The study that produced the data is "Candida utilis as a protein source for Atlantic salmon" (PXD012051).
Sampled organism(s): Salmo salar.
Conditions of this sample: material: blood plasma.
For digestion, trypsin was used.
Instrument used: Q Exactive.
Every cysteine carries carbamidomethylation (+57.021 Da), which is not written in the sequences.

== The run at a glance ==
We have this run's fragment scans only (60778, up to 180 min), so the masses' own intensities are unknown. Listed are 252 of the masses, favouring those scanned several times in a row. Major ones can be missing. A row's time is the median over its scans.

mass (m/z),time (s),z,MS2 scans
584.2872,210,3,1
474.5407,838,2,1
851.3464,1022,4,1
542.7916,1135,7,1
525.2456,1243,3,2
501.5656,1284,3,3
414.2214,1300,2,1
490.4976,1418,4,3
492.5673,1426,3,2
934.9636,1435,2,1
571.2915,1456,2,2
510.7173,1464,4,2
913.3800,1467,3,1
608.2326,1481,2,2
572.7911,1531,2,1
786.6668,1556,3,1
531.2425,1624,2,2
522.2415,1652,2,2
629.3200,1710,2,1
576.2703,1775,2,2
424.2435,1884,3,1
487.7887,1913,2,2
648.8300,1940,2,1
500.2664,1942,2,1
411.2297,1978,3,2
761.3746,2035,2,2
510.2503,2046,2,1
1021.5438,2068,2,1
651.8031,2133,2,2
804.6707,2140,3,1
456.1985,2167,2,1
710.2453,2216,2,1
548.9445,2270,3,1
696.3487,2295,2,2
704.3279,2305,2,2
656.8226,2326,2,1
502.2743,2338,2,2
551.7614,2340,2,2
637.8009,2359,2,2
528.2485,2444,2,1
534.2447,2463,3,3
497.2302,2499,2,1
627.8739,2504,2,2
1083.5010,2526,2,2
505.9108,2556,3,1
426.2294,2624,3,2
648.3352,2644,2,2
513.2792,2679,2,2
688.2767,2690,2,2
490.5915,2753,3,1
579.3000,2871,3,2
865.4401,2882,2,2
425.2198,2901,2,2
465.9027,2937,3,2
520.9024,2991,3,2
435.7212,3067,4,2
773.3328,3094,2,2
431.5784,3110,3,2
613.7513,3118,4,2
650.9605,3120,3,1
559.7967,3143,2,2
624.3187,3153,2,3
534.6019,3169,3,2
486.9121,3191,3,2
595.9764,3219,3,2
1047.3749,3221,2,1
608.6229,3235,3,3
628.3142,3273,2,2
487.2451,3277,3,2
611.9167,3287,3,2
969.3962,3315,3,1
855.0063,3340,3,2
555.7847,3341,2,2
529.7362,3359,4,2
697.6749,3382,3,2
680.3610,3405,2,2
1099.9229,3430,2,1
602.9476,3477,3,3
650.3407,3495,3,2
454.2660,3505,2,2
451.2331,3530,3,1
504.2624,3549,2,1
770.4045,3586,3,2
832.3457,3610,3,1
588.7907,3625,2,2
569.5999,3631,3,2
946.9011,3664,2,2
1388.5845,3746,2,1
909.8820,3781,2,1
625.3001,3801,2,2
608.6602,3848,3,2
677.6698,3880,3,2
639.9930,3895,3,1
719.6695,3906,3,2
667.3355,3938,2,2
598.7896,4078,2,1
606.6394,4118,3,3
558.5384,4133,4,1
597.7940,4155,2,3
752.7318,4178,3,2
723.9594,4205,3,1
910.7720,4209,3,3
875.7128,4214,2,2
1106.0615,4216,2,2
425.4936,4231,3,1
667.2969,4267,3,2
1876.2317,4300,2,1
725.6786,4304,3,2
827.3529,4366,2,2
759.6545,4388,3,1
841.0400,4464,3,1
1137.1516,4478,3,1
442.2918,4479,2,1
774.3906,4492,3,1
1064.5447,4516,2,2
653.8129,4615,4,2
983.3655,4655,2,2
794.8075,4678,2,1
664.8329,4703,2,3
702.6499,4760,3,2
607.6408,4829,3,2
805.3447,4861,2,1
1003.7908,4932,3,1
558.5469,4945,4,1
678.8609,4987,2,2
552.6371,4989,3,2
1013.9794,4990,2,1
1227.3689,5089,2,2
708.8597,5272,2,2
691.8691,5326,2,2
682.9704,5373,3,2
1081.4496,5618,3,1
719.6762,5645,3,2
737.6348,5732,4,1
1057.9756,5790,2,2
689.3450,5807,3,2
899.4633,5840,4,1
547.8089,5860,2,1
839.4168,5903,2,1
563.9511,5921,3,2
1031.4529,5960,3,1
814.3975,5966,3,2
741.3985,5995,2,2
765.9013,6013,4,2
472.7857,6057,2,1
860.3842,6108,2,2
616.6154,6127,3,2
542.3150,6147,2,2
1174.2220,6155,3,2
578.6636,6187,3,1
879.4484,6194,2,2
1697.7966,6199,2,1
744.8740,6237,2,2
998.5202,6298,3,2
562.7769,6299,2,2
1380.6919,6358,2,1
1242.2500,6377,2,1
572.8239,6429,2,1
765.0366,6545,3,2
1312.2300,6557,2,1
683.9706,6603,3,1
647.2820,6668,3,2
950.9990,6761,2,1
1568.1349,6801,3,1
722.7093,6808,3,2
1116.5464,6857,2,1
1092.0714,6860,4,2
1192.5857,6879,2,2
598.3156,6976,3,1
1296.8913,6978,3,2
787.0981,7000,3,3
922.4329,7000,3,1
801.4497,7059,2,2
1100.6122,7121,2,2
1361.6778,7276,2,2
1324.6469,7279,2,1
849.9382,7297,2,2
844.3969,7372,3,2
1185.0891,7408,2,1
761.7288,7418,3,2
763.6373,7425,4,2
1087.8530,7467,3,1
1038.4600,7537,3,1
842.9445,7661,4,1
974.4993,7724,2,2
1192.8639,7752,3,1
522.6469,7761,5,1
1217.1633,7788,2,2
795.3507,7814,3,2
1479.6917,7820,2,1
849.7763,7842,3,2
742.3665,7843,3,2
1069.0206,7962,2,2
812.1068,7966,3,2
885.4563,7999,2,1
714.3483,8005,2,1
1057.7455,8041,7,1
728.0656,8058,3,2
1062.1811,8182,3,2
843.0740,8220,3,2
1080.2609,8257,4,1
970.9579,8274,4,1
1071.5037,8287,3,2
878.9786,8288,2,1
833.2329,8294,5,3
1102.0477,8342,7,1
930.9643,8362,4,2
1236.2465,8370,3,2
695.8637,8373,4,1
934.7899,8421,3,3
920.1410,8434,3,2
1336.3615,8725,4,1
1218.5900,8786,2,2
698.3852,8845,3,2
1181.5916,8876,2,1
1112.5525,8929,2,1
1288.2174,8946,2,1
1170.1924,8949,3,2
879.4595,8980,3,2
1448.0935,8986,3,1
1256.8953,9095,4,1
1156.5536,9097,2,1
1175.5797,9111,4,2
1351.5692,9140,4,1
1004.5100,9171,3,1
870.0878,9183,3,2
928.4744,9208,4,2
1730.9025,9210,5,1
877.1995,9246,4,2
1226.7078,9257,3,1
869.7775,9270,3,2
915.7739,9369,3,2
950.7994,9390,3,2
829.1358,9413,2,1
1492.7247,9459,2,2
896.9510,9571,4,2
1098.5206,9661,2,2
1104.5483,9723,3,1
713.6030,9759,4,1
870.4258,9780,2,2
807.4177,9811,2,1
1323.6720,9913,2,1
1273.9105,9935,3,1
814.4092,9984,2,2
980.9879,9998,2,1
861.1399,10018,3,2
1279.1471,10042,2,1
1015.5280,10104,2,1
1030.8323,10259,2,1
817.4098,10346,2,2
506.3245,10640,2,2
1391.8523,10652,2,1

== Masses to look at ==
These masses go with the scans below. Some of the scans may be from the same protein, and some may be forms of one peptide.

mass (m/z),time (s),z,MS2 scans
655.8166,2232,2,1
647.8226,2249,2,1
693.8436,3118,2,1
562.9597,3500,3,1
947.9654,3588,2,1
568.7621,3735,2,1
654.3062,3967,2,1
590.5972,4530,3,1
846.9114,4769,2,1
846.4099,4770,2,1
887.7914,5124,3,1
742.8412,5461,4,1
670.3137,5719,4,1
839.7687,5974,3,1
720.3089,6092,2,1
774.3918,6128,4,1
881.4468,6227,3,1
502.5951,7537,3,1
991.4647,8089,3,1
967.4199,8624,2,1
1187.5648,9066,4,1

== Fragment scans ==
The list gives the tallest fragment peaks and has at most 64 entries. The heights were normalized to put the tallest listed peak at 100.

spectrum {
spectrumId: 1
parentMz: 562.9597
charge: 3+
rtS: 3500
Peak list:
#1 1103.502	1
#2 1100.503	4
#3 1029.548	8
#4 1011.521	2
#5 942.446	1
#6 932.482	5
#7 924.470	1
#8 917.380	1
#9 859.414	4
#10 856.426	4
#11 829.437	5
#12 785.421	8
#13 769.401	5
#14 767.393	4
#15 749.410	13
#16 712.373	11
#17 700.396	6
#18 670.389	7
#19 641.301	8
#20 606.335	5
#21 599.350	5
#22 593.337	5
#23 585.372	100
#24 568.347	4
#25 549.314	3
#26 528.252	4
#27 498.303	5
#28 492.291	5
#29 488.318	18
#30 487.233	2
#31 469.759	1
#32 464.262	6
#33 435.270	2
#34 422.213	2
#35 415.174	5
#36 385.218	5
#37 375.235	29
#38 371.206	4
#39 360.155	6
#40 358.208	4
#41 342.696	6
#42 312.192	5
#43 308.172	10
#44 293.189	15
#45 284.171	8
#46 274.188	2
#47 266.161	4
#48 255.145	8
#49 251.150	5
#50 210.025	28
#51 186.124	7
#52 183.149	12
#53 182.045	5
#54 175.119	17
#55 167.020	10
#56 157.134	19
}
Labelled peaks:
175.119 y1
274.188 y2
186.124 y3 2+
585.372 y5
293.189 y5 2+
700.396 y13 2+
568.347 y5-NH3
312.192 internal LTP
Assignment: GNDTDSLPLSTLTPVR at M+1
Confidence: 0.15
Other contenders: SSSALIQDSLRESHR at M+1 [0.15]
More than one sequence is compatible with the scan.
Source protein: Leucine-rich repeat protein 1 isoform X1 (lrr1, A0A1S3SJ24), if the peptide is right

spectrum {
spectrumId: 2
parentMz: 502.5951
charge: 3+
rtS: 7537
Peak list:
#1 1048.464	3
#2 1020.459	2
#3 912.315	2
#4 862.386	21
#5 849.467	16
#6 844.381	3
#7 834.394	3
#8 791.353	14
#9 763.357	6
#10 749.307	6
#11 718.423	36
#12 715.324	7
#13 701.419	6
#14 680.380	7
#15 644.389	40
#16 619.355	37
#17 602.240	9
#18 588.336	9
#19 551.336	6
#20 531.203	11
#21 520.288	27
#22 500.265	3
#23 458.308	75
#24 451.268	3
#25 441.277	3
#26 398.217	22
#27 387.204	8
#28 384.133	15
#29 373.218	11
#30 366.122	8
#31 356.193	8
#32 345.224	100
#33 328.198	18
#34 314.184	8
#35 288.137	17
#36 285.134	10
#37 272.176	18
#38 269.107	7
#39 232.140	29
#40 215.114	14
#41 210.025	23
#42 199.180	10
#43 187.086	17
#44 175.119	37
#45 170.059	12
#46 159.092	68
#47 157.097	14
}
Labelled peaks:
175.119 y1
232.140 y2
345.224 y3
458.308 y4
644.389 y5
398.217 b3
791.353 b6
862.386 b7
1048.464 b8
215.114 y2-NH3
328.198 y3-NH3
441.277 y4-NH3
314.184 y5-NH3 2+
844.381 b7-H2O
763.357 a6
834.394 a7
269.107 internal HM
285.134 internal FH
384.133 internal HMD
531.203 internal FHMD
159.092 imm. W
Assignment: LFHMDFAWILGR
Confidence: 0.99
Other contenders: none
Source protein: Apolipoprotein D (apoda.1, A0A1S3QZH9)

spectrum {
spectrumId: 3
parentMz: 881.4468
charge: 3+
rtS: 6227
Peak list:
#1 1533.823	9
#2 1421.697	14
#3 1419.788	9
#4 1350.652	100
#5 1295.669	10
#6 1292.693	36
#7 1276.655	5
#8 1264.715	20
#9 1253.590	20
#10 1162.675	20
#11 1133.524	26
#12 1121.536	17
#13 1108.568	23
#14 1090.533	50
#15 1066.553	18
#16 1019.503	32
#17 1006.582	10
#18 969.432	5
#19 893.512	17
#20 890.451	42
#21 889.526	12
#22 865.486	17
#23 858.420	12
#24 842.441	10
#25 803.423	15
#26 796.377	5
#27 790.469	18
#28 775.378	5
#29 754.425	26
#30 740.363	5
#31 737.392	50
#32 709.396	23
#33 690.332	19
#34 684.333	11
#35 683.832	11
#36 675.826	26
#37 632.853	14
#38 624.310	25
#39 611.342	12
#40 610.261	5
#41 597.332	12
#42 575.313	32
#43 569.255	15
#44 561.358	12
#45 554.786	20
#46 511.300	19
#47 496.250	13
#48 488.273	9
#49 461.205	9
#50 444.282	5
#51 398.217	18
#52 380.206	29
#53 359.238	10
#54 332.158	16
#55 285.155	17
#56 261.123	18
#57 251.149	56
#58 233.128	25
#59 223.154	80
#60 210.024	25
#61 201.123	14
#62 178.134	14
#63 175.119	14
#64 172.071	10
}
Labelled peaks:
175.119 y1
359.238 y3
488.273 y4
575.313 y5
690.332 y6
803.423 y7
890.451 y8
1019.503 y9
1090.533 y10
1253.590 y11
1350.652 y12
675.826 y12 2+
1421.697 y13
496.250 b4
624.310 b5
737.392 b6
865.486 b7
1108.568 b9
554.786 b9 2+
1292.693 b11
709.396 a6
201.123 internal SL
233.128 internal PY-CO
261.123 internal PY
332.158 internal APY
461.205 internal PYAE
Assignment: (pyro)-QRVEQLKQDLAPYAESLDSEALR
Confidence: 0.90
Other contenders: none
Source protein: Apolipoprotein A-IV (APOA4, B5X8U6)

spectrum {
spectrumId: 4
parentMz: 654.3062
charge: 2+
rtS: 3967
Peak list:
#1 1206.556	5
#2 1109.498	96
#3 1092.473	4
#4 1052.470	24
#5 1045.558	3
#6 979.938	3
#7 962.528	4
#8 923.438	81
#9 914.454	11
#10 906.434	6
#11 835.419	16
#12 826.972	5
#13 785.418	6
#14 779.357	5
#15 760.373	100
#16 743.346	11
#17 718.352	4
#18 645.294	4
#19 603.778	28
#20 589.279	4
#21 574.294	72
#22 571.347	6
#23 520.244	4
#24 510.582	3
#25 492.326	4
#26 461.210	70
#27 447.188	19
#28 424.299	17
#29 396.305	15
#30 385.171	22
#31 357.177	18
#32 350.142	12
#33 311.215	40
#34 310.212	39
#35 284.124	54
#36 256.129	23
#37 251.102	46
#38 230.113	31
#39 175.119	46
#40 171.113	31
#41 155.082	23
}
Labelled peaks:
175.119 y1
461.210 y4
574.294 y5
760.373 y6
923.438 y7
1052.470 y8
1109.498 y9
1206.556 y10
603.778 y10 2+
256.129 b3
385.171 b4
743.346 y6-NH3
1092.473 y9-NH3
171.113 a2
357.177 a4
645.294 precursor-H2O 2+
155.082 internal PG
284.124 internal PGE
447.188 internal PGEY
Assignment: TPGEYWLGNDR
Confidence: 0.99
Other contenders: none
Source protein: Fibrinogen beta chain (LOC106578170, A0A1S3NAJ7)

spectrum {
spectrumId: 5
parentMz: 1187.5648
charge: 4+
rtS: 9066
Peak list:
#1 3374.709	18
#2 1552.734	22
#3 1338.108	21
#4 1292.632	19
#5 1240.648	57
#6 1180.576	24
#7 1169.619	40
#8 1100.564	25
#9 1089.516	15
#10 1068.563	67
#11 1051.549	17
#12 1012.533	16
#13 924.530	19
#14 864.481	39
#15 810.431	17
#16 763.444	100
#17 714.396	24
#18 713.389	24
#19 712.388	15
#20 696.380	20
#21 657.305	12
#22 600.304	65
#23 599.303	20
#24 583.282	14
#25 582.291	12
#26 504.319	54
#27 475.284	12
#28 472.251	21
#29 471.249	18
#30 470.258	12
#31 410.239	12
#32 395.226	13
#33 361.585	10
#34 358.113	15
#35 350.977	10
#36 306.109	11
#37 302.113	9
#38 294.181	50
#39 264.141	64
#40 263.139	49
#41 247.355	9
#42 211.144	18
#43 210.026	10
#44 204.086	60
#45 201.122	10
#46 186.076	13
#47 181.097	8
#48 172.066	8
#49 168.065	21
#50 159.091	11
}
Labelled peaks: none
Assignment: no reliable match

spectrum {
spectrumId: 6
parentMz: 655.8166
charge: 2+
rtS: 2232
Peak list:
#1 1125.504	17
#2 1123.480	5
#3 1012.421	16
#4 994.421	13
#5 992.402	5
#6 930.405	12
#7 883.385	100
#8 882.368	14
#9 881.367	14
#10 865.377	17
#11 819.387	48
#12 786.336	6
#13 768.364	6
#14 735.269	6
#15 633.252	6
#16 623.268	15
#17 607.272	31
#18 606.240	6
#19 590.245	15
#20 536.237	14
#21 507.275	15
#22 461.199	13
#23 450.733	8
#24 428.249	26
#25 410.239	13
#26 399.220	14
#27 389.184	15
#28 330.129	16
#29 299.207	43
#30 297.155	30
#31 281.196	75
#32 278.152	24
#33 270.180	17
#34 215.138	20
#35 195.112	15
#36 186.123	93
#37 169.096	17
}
Labelled peaks:
623.268 y5
786.336 y6
883.385 y7
1012.421 y8
1125.504 y9
186.123 b2
299.207 b3
428.249 b4
606.240 y5-NH3
819.387 y7-CH4SO
865.377 y7-H2O
994.421 y8-H2O
169.096 b2-NH3
281.196 b3-H2O
410.239 b4-H2O
330.129 internal AEE
461.199 internal EPYA
590.245 internal PYAEE
Assignment: GKLEPYAEEM(ox)K
Confidence: 0.95
Other contenders: none
Source protein: a variant or close relative of Apolipoprotein A-IV (APOA4, B5X8U6)

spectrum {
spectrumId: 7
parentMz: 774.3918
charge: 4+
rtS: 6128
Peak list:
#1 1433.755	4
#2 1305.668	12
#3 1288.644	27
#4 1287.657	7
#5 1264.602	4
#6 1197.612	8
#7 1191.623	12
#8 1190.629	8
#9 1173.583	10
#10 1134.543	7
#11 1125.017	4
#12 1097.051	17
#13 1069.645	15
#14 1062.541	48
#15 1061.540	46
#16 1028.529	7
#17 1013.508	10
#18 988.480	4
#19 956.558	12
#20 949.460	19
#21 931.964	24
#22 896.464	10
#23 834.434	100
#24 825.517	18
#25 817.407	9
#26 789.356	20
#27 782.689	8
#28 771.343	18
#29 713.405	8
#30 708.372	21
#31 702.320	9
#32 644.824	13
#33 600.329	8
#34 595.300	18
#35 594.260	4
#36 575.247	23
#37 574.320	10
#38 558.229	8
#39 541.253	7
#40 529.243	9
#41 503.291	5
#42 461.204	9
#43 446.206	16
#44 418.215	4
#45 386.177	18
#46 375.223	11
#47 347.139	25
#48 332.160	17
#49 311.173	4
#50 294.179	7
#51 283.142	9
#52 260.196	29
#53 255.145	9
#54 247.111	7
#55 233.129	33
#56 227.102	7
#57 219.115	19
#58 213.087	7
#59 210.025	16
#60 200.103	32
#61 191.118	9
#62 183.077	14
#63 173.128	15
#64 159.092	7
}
Labelled peaks:
260.196 y2
375.223 y3
574.320 y5
834.434 y7
949.460 y8
1062.541 y9
1190.629 y10
1305.668 y11
1433.755 y12
1061.540 y18 2+
1097.051 y19 2+
200.103 b2
347.139 b3
446.206 b4
702.320 b6
789.356 b7
817.407 y7-NH3
1287.657 y11-H2O
1288.644 y11-NH3
644.824 y11-NH3 2+
708.372 y12-H2O 2+
183.077 b2-NH3
771.343 b7-H2O
213.087 internal DP
219.115 internal M(ox)V-CO
247.111 internal M(ox)V
332.160 internal APY
461.204 internal PYAE
575.247 internal PYAQD
Assignment: AQM(ox)VQQSLAPYAEDLKDKLDPYAQDLK
Confidence: 0.99
Other contenders: none
Source protein: Apolipoprotein A-IV (APOA4, B5X8U6)

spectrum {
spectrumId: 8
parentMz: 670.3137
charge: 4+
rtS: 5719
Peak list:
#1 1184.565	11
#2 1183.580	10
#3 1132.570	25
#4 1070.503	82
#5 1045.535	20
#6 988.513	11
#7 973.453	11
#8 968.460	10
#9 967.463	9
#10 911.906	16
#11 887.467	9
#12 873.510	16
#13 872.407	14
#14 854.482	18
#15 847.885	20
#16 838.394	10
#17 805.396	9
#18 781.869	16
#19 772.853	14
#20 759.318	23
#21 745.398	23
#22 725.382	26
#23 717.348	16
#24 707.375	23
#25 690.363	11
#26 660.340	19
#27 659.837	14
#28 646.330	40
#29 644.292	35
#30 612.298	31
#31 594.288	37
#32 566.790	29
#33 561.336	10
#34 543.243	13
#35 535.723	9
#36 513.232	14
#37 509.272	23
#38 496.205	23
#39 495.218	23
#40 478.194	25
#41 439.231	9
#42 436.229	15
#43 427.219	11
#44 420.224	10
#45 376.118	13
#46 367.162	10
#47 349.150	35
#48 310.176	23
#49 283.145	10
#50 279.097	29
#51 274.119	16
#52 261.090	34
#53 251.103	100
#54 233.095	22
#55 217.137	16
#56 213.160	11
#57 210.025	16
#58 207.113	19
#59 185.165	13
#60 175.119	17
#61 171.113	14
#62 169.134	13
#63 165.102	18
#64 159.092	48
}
Labelled peaks:
310.176 y2
509.272 y4
646.330 y5
745.398 y6
873.510 y7
988.513 y8
1045.535 y9
1132.570 y10
566.790 y10 2+
659.837 y11 2+
717.348 y12 2+
781.869 y13 2+
911.906 y15 2+
283.145 b3
513.232 b5
612.298 b6
725.382 b7
420.224 y3-H2O
772.853 y13-H2O 2+
838.394 y14-H2O 2+
367.162 b4-NH3
495.218 b5-H2O
496.205 b5-NH3
594.288 b6-H2O
707.375 b7-H2O
967.463 b9-H2O
185.165 internal VL-CO
213.160 internal VL
233.095 internal ME-CO
261.090 internal ME
274.119 internal WS
376.118 internal MED
427.219 internal PTEV
436.229 internal VHAQ
159.092 imm. W
660.340 y11 2+ M+1
968.460 b9-H2O M+1
Assignment: QGPTEVLMEMEDWSGN(deam)KVHAQYK
Confidence: 0.95
Other contenders: none
Source protein: Fibrinogen beta chain (LOC106578170, A0A1S3NAJ7)

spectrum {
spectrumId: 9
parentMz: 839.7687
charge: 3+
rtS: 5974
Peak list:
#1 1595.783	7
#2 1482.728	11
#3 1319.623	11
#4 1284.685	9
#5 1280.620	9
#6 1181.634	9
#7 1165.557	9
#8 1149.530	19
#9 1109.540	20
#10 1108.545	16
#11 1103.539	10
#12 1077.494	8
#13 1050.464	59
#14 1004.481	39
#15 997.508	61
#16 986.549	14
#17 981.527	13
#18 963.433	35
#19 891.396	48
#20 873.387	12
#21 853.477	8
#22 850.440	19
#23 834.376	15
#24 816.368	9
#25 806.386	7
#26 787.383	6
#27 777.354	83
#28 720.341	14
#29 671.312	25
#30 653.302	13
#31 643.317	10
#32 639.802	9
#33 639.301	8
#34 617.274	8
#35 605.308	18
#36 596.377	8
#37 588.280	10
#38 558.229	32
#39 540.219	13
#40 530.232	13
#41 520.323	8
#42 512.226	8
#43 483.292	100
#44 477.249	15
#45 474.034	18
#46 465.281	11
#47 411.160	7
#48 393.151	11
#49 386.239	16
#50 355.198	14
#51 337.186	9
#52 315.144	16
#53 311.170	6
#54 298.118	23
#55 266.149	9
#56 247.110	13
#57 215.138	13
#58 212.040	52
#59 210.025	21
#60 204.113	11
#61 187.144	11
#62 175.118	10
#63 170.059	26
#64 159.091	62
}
Labelled peaks:
386.239 y4
483.292 y5
596.377 y6
853.477 y8
981.527 y9
215.138 b2
617.274 b6
787.383 b8
187.144 a2
Assignment: ITESADVASQYAVSLQEQLPPAAK at M+1
Confidence: 0.90
Other contenders: none
Source protein: a variant or close relative of Apolipoprotein A-IV (APOA4, B5X8U6)

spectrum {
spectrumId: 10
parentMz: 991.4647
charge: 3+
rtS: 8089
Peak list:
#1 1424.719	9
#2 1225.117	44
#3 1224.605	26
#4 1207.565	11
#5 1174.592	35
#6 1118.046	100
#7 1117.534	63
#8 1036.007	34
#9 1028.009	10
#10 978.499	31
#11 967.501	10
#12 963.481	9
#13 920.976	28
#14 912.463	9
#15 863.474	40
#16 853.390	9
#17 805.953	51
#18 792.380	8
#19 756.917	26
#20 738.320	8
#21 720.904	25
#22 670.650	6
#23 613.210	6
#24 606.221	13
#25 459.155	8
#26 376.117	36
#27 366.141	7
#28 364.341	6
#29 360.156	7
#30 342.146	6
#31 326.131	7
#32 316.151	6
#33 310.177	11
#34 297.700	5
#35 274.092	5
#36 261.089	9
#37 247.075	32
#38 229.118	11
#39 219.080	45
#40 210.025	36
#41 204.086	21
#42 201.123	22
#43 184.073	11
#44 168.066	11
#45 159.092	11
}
Labelled peaks:
720.904 y12 2+
805.953 y14 2+
863.474 y15 2+
920.976 y16 2+
978.499 y17 2+
1036.007 y18 2+
1117.534 y19 2+
1224.605 y21 2+
247.075 b2
376.117 b3
967.501 y8-NH3
912.463 y16-NH3 2+
606.221 b5-H2O
219.080 a2
261.089 internal ME
1225.117 y21 2+ M+1
Assignment: DMEFTIYDDDDVAPFLVGLEERPQR at M+2
Confidence: 0.90
Other contenders: none
Source protein: Proteasome subunit alpha type (PSA1, B5X6P1)

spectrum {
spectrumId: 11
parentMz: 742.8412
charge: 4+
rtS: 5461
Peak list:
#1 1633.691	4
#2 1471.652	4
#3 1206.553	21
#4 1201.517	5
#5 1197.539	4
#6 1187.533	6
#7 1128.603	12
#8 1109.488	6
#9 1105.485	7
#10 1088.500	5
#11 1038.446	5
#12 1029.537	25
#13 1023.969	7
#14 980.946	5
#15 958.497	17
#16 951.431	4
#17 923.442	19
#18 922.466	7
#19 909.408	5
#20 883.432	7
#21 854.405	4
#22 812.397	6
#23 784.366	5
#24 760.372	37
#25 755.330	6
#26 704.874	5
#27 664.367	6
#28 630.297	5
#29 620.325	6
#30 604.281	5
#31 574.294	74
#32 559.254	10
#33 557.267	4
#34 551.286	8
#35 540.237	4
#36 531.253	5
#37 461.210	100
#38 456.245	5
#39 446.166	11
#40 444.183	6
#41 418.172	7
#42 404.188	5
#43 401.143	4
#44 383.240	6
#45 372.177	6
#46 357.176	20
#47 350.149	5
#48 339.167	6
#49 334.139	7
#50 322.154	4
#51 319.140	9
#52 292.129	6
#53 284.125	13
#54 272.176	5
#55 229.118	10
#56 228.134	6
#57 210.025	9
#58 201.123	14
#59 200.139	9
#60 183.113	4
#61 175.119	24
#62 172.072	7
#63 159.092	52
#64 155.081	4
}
Compared with scan 4, the neutral mass is about 1660.74 Da heavier. Shared peaks include scan 4's y1, y4, y5, y6, y7 and y10.
Labelled peaks:
175.119 y1
404.188 y3
461.210 y4
574.294 y5
760.372 y6
923.442 y7
1206.553 y10
980.946 y17 2+
292.129 b3
909.408 b9
444.183 y4-NH3
557.267 y5-NH3
372.177 y6-NH3 2+
446.166 b5-NH3
559.254 b6-NH3
155.081 internal PG
172.072 internal GN
200.139 internal NI-CO
228.134 internal NI
284.125 internal PGE
319.140 internal FGN
322.154 internal YW-CO
334.139 internal AFD
350.149 internal YW
159.092 imm. W
Assignment: SGFGNIAFDVGKGHCNTPGEYWLGNDR
Confidence: 0.90
Other contenders: none
Source protein: Fibrinogen beta chain (LOC106578170, A0A1S3NAJ7)
Probably mixed in: DLQVAGEFLEHVK [z=2] - b2 229.118, b3 357.176, y3 383.240, b4 456.245, y8 958.497, y9 1029.537, y10 1128.603

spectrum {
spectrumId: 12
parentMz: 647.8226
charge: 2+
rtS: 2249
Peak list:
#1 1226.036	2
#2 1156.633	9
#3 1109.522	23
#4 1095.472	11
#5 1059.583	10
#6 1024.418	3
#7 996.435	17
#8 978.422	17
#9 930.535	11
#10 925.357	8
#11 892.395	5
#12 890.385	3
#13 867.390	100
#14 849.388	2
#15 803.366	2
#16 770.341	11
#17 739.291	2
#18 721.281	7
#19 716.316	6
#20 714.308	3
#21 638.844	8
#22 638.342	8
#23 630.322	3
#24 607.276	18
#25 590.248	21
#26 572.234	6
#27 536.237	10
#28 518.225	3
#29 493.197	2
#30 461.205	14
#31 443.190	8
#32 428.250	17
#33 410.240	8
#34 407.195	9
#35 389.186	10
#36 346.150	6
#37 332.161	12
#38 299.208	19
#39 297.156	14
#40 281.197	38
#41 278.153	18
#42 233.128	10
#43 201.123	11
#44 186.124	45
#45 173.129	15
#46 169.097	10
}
Against scan 6, this peptide measures about 15.99 Da lighter. Shared peaks include that scan's b2, b3 and b4. Shifted by that mass: that scan's y5 to 607.276, y6 to 770.341, y7 to 867.390, y8 to 996.435, y9 to 1109.522.
Labelled peaks:
278.153 y2
407.195 y3
536.237 y4
607.276 y5
770.341 y6
867.390 y7
996.435 y8
1109.522 y9
186.124 b2
299.208 b3
428.250 b4
389.186 y3-H2O
518.225 y4-H2O
590.248 y5-NH3
849.388 y7-H2O
978.422 y8-H2O
169.097 b2-NH3
281.197 b3-H2O
410.240 b4-H2O
332.161 internal PYA
461.205 internal EPYA
721.281 internal PYAEEM
Assignment: GKLEPYAEEMK
Confidence: 0.99
Other contenders: none
Source protein: a variant or close relative of Apolipoprotein A-IV (APOA4, B5X8U6)

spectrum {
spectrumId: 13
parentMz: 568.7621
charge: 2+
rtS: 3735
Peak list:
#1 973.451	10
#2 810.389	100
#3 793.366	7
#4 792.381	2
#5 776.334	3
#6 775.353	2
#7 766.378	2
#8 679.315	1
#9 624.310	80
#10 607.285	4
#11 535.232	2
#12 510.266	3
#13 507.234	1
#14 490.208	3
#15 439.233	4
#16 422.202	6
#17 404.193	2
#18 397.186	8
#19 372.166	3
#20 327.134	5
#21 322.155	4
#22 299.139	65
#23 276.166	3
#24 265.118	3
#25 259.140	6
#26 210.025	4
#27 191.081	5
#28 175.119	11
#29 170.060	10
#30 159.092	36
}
Labelled peaks:
175.119 y1
276.166 y2
439.233 y3
510.266 y4
624.310 y6
810.389 y7
973.451 y8
327.134 b2
259.140 y2-NH3
422.202 y3-NH3
607.285 y6-NH3
792.381 y7-H2O
793.366 y7-NH3
397.186 y7-NH3 2+
299.139 a2
265.118 internal YT
372.166 internal WGGA
159.092 imm. W
Assignment: YYWGGAYTR
Confidence: 0.99
Other contenders: none
Source protein: Fibrinogen beta chain (LOC106578170, A0A1S3NAJ7)

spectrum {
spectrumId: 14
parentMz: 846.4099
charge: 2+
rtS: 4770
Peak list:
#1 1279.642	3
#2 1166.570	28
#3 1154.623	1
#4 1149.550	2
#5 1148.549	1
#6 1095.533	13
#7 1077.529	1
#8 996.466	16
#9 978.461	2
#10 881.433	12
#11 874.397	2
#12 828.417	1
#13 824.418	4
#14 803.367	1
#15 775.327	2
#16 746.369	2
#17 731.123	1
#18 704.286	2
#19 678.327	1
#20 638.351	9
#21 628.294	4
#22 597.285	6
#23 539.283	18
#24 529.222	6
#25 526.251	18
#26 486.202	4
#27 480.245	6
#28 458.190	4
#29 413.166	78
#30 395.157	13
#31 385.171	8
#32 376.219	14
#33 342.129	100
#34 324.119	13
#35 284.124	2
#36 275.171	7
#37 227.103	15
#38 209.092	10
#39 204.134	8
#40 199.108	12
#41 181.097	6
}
Labelled peaks: none
Assignment: no confident match

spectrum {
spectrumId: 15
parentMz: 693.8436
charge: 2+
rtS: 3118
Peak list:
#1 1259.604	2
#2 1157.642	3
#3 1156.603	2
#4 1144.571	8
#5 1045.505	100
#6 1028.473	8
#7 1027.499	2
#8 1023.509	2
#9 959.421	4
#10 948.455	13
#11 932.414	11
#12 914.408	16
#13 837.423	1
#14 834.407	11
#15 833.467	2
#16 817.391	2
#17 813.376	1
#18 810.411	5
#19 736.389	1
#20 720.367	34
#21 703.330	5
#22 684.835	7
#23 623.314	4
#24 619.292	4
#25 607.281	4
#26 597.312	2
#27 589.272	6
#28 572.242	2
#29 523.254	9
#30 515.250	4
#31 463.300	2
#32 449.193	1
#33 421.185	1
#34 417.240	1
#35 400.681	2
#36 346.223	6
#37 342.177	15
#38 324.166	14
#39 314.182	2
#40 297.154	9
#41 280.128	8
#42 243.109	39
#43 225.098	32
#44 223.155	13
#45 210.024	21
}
Labelled peaks: none
Assignment: unassigned

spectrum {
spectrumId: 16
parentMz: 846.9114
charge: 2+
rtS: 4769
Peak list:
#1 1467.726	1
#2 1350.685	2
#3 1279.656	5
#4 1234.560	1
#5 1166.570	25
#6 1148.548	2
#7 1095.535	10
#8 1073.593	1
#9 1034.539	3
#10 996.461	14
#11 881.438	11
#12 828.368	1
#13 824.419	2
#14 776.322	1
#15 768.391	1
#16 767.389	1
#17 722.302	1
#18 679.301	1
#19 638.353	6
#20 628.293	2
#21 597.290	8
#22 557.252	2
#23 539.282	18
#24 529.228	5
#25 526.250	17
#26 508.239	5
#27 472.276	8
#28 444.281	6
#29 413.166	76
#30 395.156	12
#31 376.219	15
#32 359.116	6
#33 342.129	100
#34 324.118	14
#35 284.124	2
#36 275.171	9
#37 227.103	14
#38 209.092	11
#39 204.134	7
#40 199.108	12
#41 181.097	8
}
Labelled peaks: none
Assignment: not identified

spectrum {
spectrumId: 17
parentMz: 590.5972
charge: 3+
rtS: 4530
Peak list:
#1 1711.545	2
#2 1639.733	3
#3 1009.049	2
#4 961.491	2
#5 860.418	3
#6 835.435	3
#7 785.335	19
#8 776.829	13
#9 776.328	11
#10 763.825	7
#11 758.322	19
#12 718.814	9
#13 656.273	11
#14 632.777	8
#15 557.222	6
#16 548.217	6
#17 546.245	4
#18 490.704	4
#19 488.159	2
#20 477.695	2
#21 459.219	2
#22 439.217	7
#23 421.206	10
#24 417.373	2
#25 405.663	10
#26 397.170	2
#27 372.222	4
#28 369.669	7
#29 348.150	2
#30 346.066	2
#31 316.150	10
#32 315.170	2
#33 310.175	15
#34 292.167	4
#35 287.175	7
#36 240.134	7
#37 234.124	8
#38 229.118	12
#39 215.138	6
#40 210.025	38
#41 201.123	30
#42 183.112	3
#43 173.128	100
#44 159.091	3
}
Labelled peaks: none
Assignment: no peptide assigned

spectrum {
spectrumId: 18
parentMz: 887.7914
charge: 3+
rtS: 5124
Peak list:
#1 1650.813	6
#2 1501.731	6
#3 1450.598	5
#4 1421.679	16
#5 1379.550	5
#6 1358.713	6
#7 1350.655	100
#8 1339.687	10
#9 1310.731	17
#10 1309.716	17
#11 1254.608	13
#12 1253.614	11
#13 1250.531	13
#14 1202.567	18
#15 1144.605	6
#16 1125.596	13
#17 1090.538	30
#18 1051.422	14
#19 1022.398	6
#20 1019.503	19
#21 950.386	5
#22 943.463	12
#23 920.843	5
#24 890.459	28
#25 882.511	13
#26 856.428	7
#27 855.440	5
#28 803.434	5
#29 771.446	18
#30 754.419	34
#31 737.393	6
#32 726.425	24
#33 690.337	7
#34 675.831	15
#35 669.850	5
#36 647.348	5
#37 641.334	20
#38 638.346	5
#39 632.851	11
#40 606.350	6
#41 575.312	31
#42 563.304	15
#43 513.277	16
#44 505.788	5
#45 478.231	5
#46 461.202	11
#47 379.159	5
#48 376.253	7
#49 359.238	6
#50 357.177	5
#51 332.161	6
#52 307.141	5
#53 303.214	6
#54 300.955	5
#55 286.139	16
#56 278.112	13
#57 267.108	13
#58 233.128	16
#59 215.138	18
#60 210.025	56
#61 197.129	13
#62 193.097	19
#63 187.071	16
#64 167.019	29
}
Labelled peaks:
359.238 y3
575.312 y5
690.337 y6
803.434 y7
890.459 y8
1019.503 y9
1090.538 y10
1253.614 y11
1350.655 y12
675.831 y12 2+
1421.679 y13
513.277 b4
641.334 b5
754.419 b6
882.511 b7
505.788 b8 2+
1125.596 b9
563.304 b9 2+
1309.716 b11
737.393 b6-NH3
726.425 a6
332.161 internal APY
357.177 internal VEQ
461.202 internal PYAE
1254.608 y11 M+1
Assignment: QRVEQLKQDLAPYAESLDSEALR at M+2
Confidence: 0.98
Other contenders: none
Source protein: Apolipoprotein A-IV (APOA4, B5X8U6)

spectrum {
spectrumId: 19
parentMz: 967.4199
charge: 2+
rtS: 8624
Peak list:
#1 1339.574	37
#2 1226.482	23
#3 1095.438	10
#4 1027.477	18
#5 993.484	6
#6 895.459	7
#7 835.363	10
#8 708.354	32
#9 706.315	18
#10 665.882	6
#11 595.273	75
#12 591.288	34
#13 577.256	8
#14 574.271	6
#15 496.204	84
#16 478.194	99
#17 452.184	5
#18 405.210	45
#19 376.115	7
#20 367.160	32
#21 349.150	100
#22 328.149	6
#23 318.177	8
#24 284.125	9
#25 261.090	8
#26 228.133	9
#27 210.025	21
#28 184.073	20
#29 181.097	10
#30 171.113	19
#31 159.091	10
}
Labelled peaks:
318.177 y3
405.210 y4
591.288 y5
706.315 y6
835.363 y7
1095.438 y9
1226.482 y10
1339.574 y11
367.160 b4
496.204 b5
595.273 b6
708.354 b7
349.150 b4-H2O
478.194 b5-H2O
577.256 b6-H2O
261.090 internal ME
328.149 internal PTE
376.115 internal MED
159.091 imm. W
Assignment: (pyro)-QGPTEVLMEMEDWSGNK
Confidence: 0.99
Other contenders: none
Source protein: Fibrinogen beta chain (LOC106578170, A0A1S3NAJ7)

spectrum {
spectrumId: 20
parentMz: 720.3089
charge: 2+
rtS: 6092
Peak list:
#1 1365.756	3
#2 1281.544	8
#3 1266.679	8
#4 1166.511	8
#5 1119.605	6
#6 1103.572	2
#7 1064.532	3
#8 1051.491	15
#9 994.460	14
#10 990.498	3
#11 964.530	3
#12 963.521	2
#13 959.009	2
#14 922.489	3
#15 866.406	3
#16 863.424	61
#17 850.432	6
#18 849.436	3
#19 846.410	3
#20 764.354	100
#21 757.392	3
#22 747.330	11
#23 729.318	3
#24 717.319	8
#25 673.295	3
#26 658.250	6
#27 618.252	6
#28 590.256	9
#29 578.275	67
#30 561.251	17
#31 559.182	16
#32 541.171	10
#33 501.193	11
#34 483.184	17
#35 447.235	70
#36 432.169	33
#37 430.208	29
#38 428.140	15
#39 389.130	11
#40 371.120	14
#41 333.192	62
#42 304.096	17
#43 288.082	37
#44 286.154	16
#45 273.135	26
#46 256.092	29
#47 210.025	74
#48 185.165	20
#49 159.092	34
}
Labelled peaks:
333.192 y2
447.235 y3
578.275 y4
764.354 y5
863.424 y6
994.460 y7
1051.491 y8
1166.511 y9
1281.544 y10
389.130 b4
430.208 y3-NH3
561.251 y4-NH3
747.330 y5-NH3
256.092 b3-H2O
371.120 b4-H2O
428.140 b5-H2O
559.182 b6-H2O
658.250 b7-H2O
286.154 internal VW
288.082 internal DDG
304.096 internal DGM
432.169 internal WMN
618.252 internal WMNW
159.092 imm. W
Assignment: GTDDGMVWMNWK
Confidence: 0.99
Other contenders: none
Source protein: Fibrinogen beta chain (LOC106578170, A0A1S3NAJ7)

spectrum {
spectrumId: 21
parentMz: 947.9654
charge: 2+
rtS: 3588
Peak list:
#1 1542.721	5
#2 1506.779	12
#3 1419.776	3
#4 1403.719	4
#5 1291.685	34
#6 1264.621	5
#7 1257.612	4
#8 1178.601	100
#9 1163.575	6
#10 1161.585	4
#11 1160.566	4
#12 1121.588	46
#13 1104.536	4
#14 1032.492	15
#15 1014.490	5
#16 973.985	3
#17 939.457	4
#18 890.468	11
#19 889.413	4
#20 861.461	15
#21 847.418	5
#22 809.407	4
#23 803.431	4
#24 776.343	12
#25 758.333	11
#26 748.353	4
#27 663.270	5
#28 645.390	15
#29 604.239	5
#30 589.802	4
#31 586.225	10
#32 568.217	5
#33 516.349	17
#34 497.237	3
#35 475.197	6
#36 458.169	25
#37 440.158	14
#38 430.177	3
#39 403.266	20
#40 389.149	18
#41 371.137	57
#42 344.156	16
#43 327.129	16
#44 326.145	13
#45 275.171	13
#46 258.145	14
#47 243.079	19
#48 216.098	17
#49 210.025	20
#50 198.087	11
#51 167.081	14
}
Labelled peaks:
275.171 y2
403.266 y3
516.349 y4
645.390 y5
861.461 y7
1121.588 y9
1178.601 y10
589.802 y10 2+
1291.685 y11
1506.779 y13
389.149 b3
604.239 b5
258.145 y2-NH3
1161.585 y10-NH3
809.407 y14-NH3 2+
243.079 b2-H2O
371.137 b3-H2O
458.169 b4-H2O
586.225 b5-H2O
939.457 precursor-NH3 2+
198.087 internal QS-H2O
216.098 internal QS
326.145 internal QSQ-H2O
344.156 internal QSQ
475.197 internal MQSQ
Assignment: EMQSQLGPYTDELKQK
Confidence: 0.99
Other contenders: none
Source protein: Apolipoprotein A-IV (APOA4, B5X8U6)

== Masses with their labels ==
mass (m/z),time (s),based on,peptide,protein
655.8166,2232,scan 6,GKLEPYAEEM(ox)K,a variant or close relative of APOA4
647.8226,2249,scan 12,GKLEPYAEEMK,a variant or close relative of APOA4
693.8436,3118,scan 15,unlabelled,-
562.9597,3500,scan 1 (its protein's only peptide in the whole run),GNDTDSLPLSTLTPVR at M+1 (only a guess),"lrr1, if the peptide is right (rests on one peptide)"
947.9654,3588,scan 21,EMQSQLGPYTDELKQK,APOA4
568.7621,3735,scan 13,YYWGGAYTR,Fibrinogen beta chain (A0A1S3NAJ7)
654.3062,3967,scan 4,TPGEYWLGNDR,Fibrinogen beta chain (A0A1S3NAJ7)
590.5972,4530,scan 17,unlabelled,-
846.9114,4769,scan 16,unlabelled,-
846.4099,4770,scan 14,unlabelled,-
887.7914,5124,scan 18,QRVEQLKQDLAPYAESLDSEALR at M+2,APOA4
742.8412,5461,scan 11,SGFGNIAFDVGKGHCNTPGEYWLGNDR,Fibrinogen beta chain (A0A1S3NAJ7)
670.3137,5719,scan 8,QGPTEVLMEMEDWSGN(deam)KVHAQYK,Fibrinogen beta chain (A0A1S3NAJ7)
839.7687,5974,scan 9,ITESADVASQYAVSLQEQLPPAAK at M+1,a variant or close relative of APOA4
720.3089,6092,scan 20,GTDDGMVWMNWK,Fibrinogen beta chain (A0A1S3NAJ7)
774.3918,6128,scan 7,AQM(ox)VQQSLAPYAEDLKDKLDPYAQDLK,APOA4
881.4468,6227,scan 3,(pyro)-QRVEQLKQDLAPYAESLDSEALR,APOA4
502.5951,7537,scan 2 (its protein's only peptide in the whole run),LFHMDFAWILGR,apoda.1 (rests on one peptide)
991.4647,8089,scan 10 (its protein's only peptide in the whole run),DMEFTIYDDDDVAPFLVGLEERPQR at M+2,PSA1 (rests on one peptide)
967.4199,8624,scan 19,(pyro)-QGPTEVLMEMEDWSGNK,Fibrinogen beta chain (A0A1S3NAJ7)
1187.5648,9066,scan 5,unlabelled,-

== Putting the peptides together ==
- Scans 3, 6, 7, 9, 12, 18 and 21: 5 peptides of Apolipoprotein A-IV (APOA4, B5X8U6) or of its close relatives.
- Scans 4, 8, 11, 13, 19 and 20: 6 peptides of Fibrinogen beta chain (LOC106578170, A0A1S3NAJ7). These scans cover residues 297-323, 330-352, 441-449 and 455-466 of its 486 residues.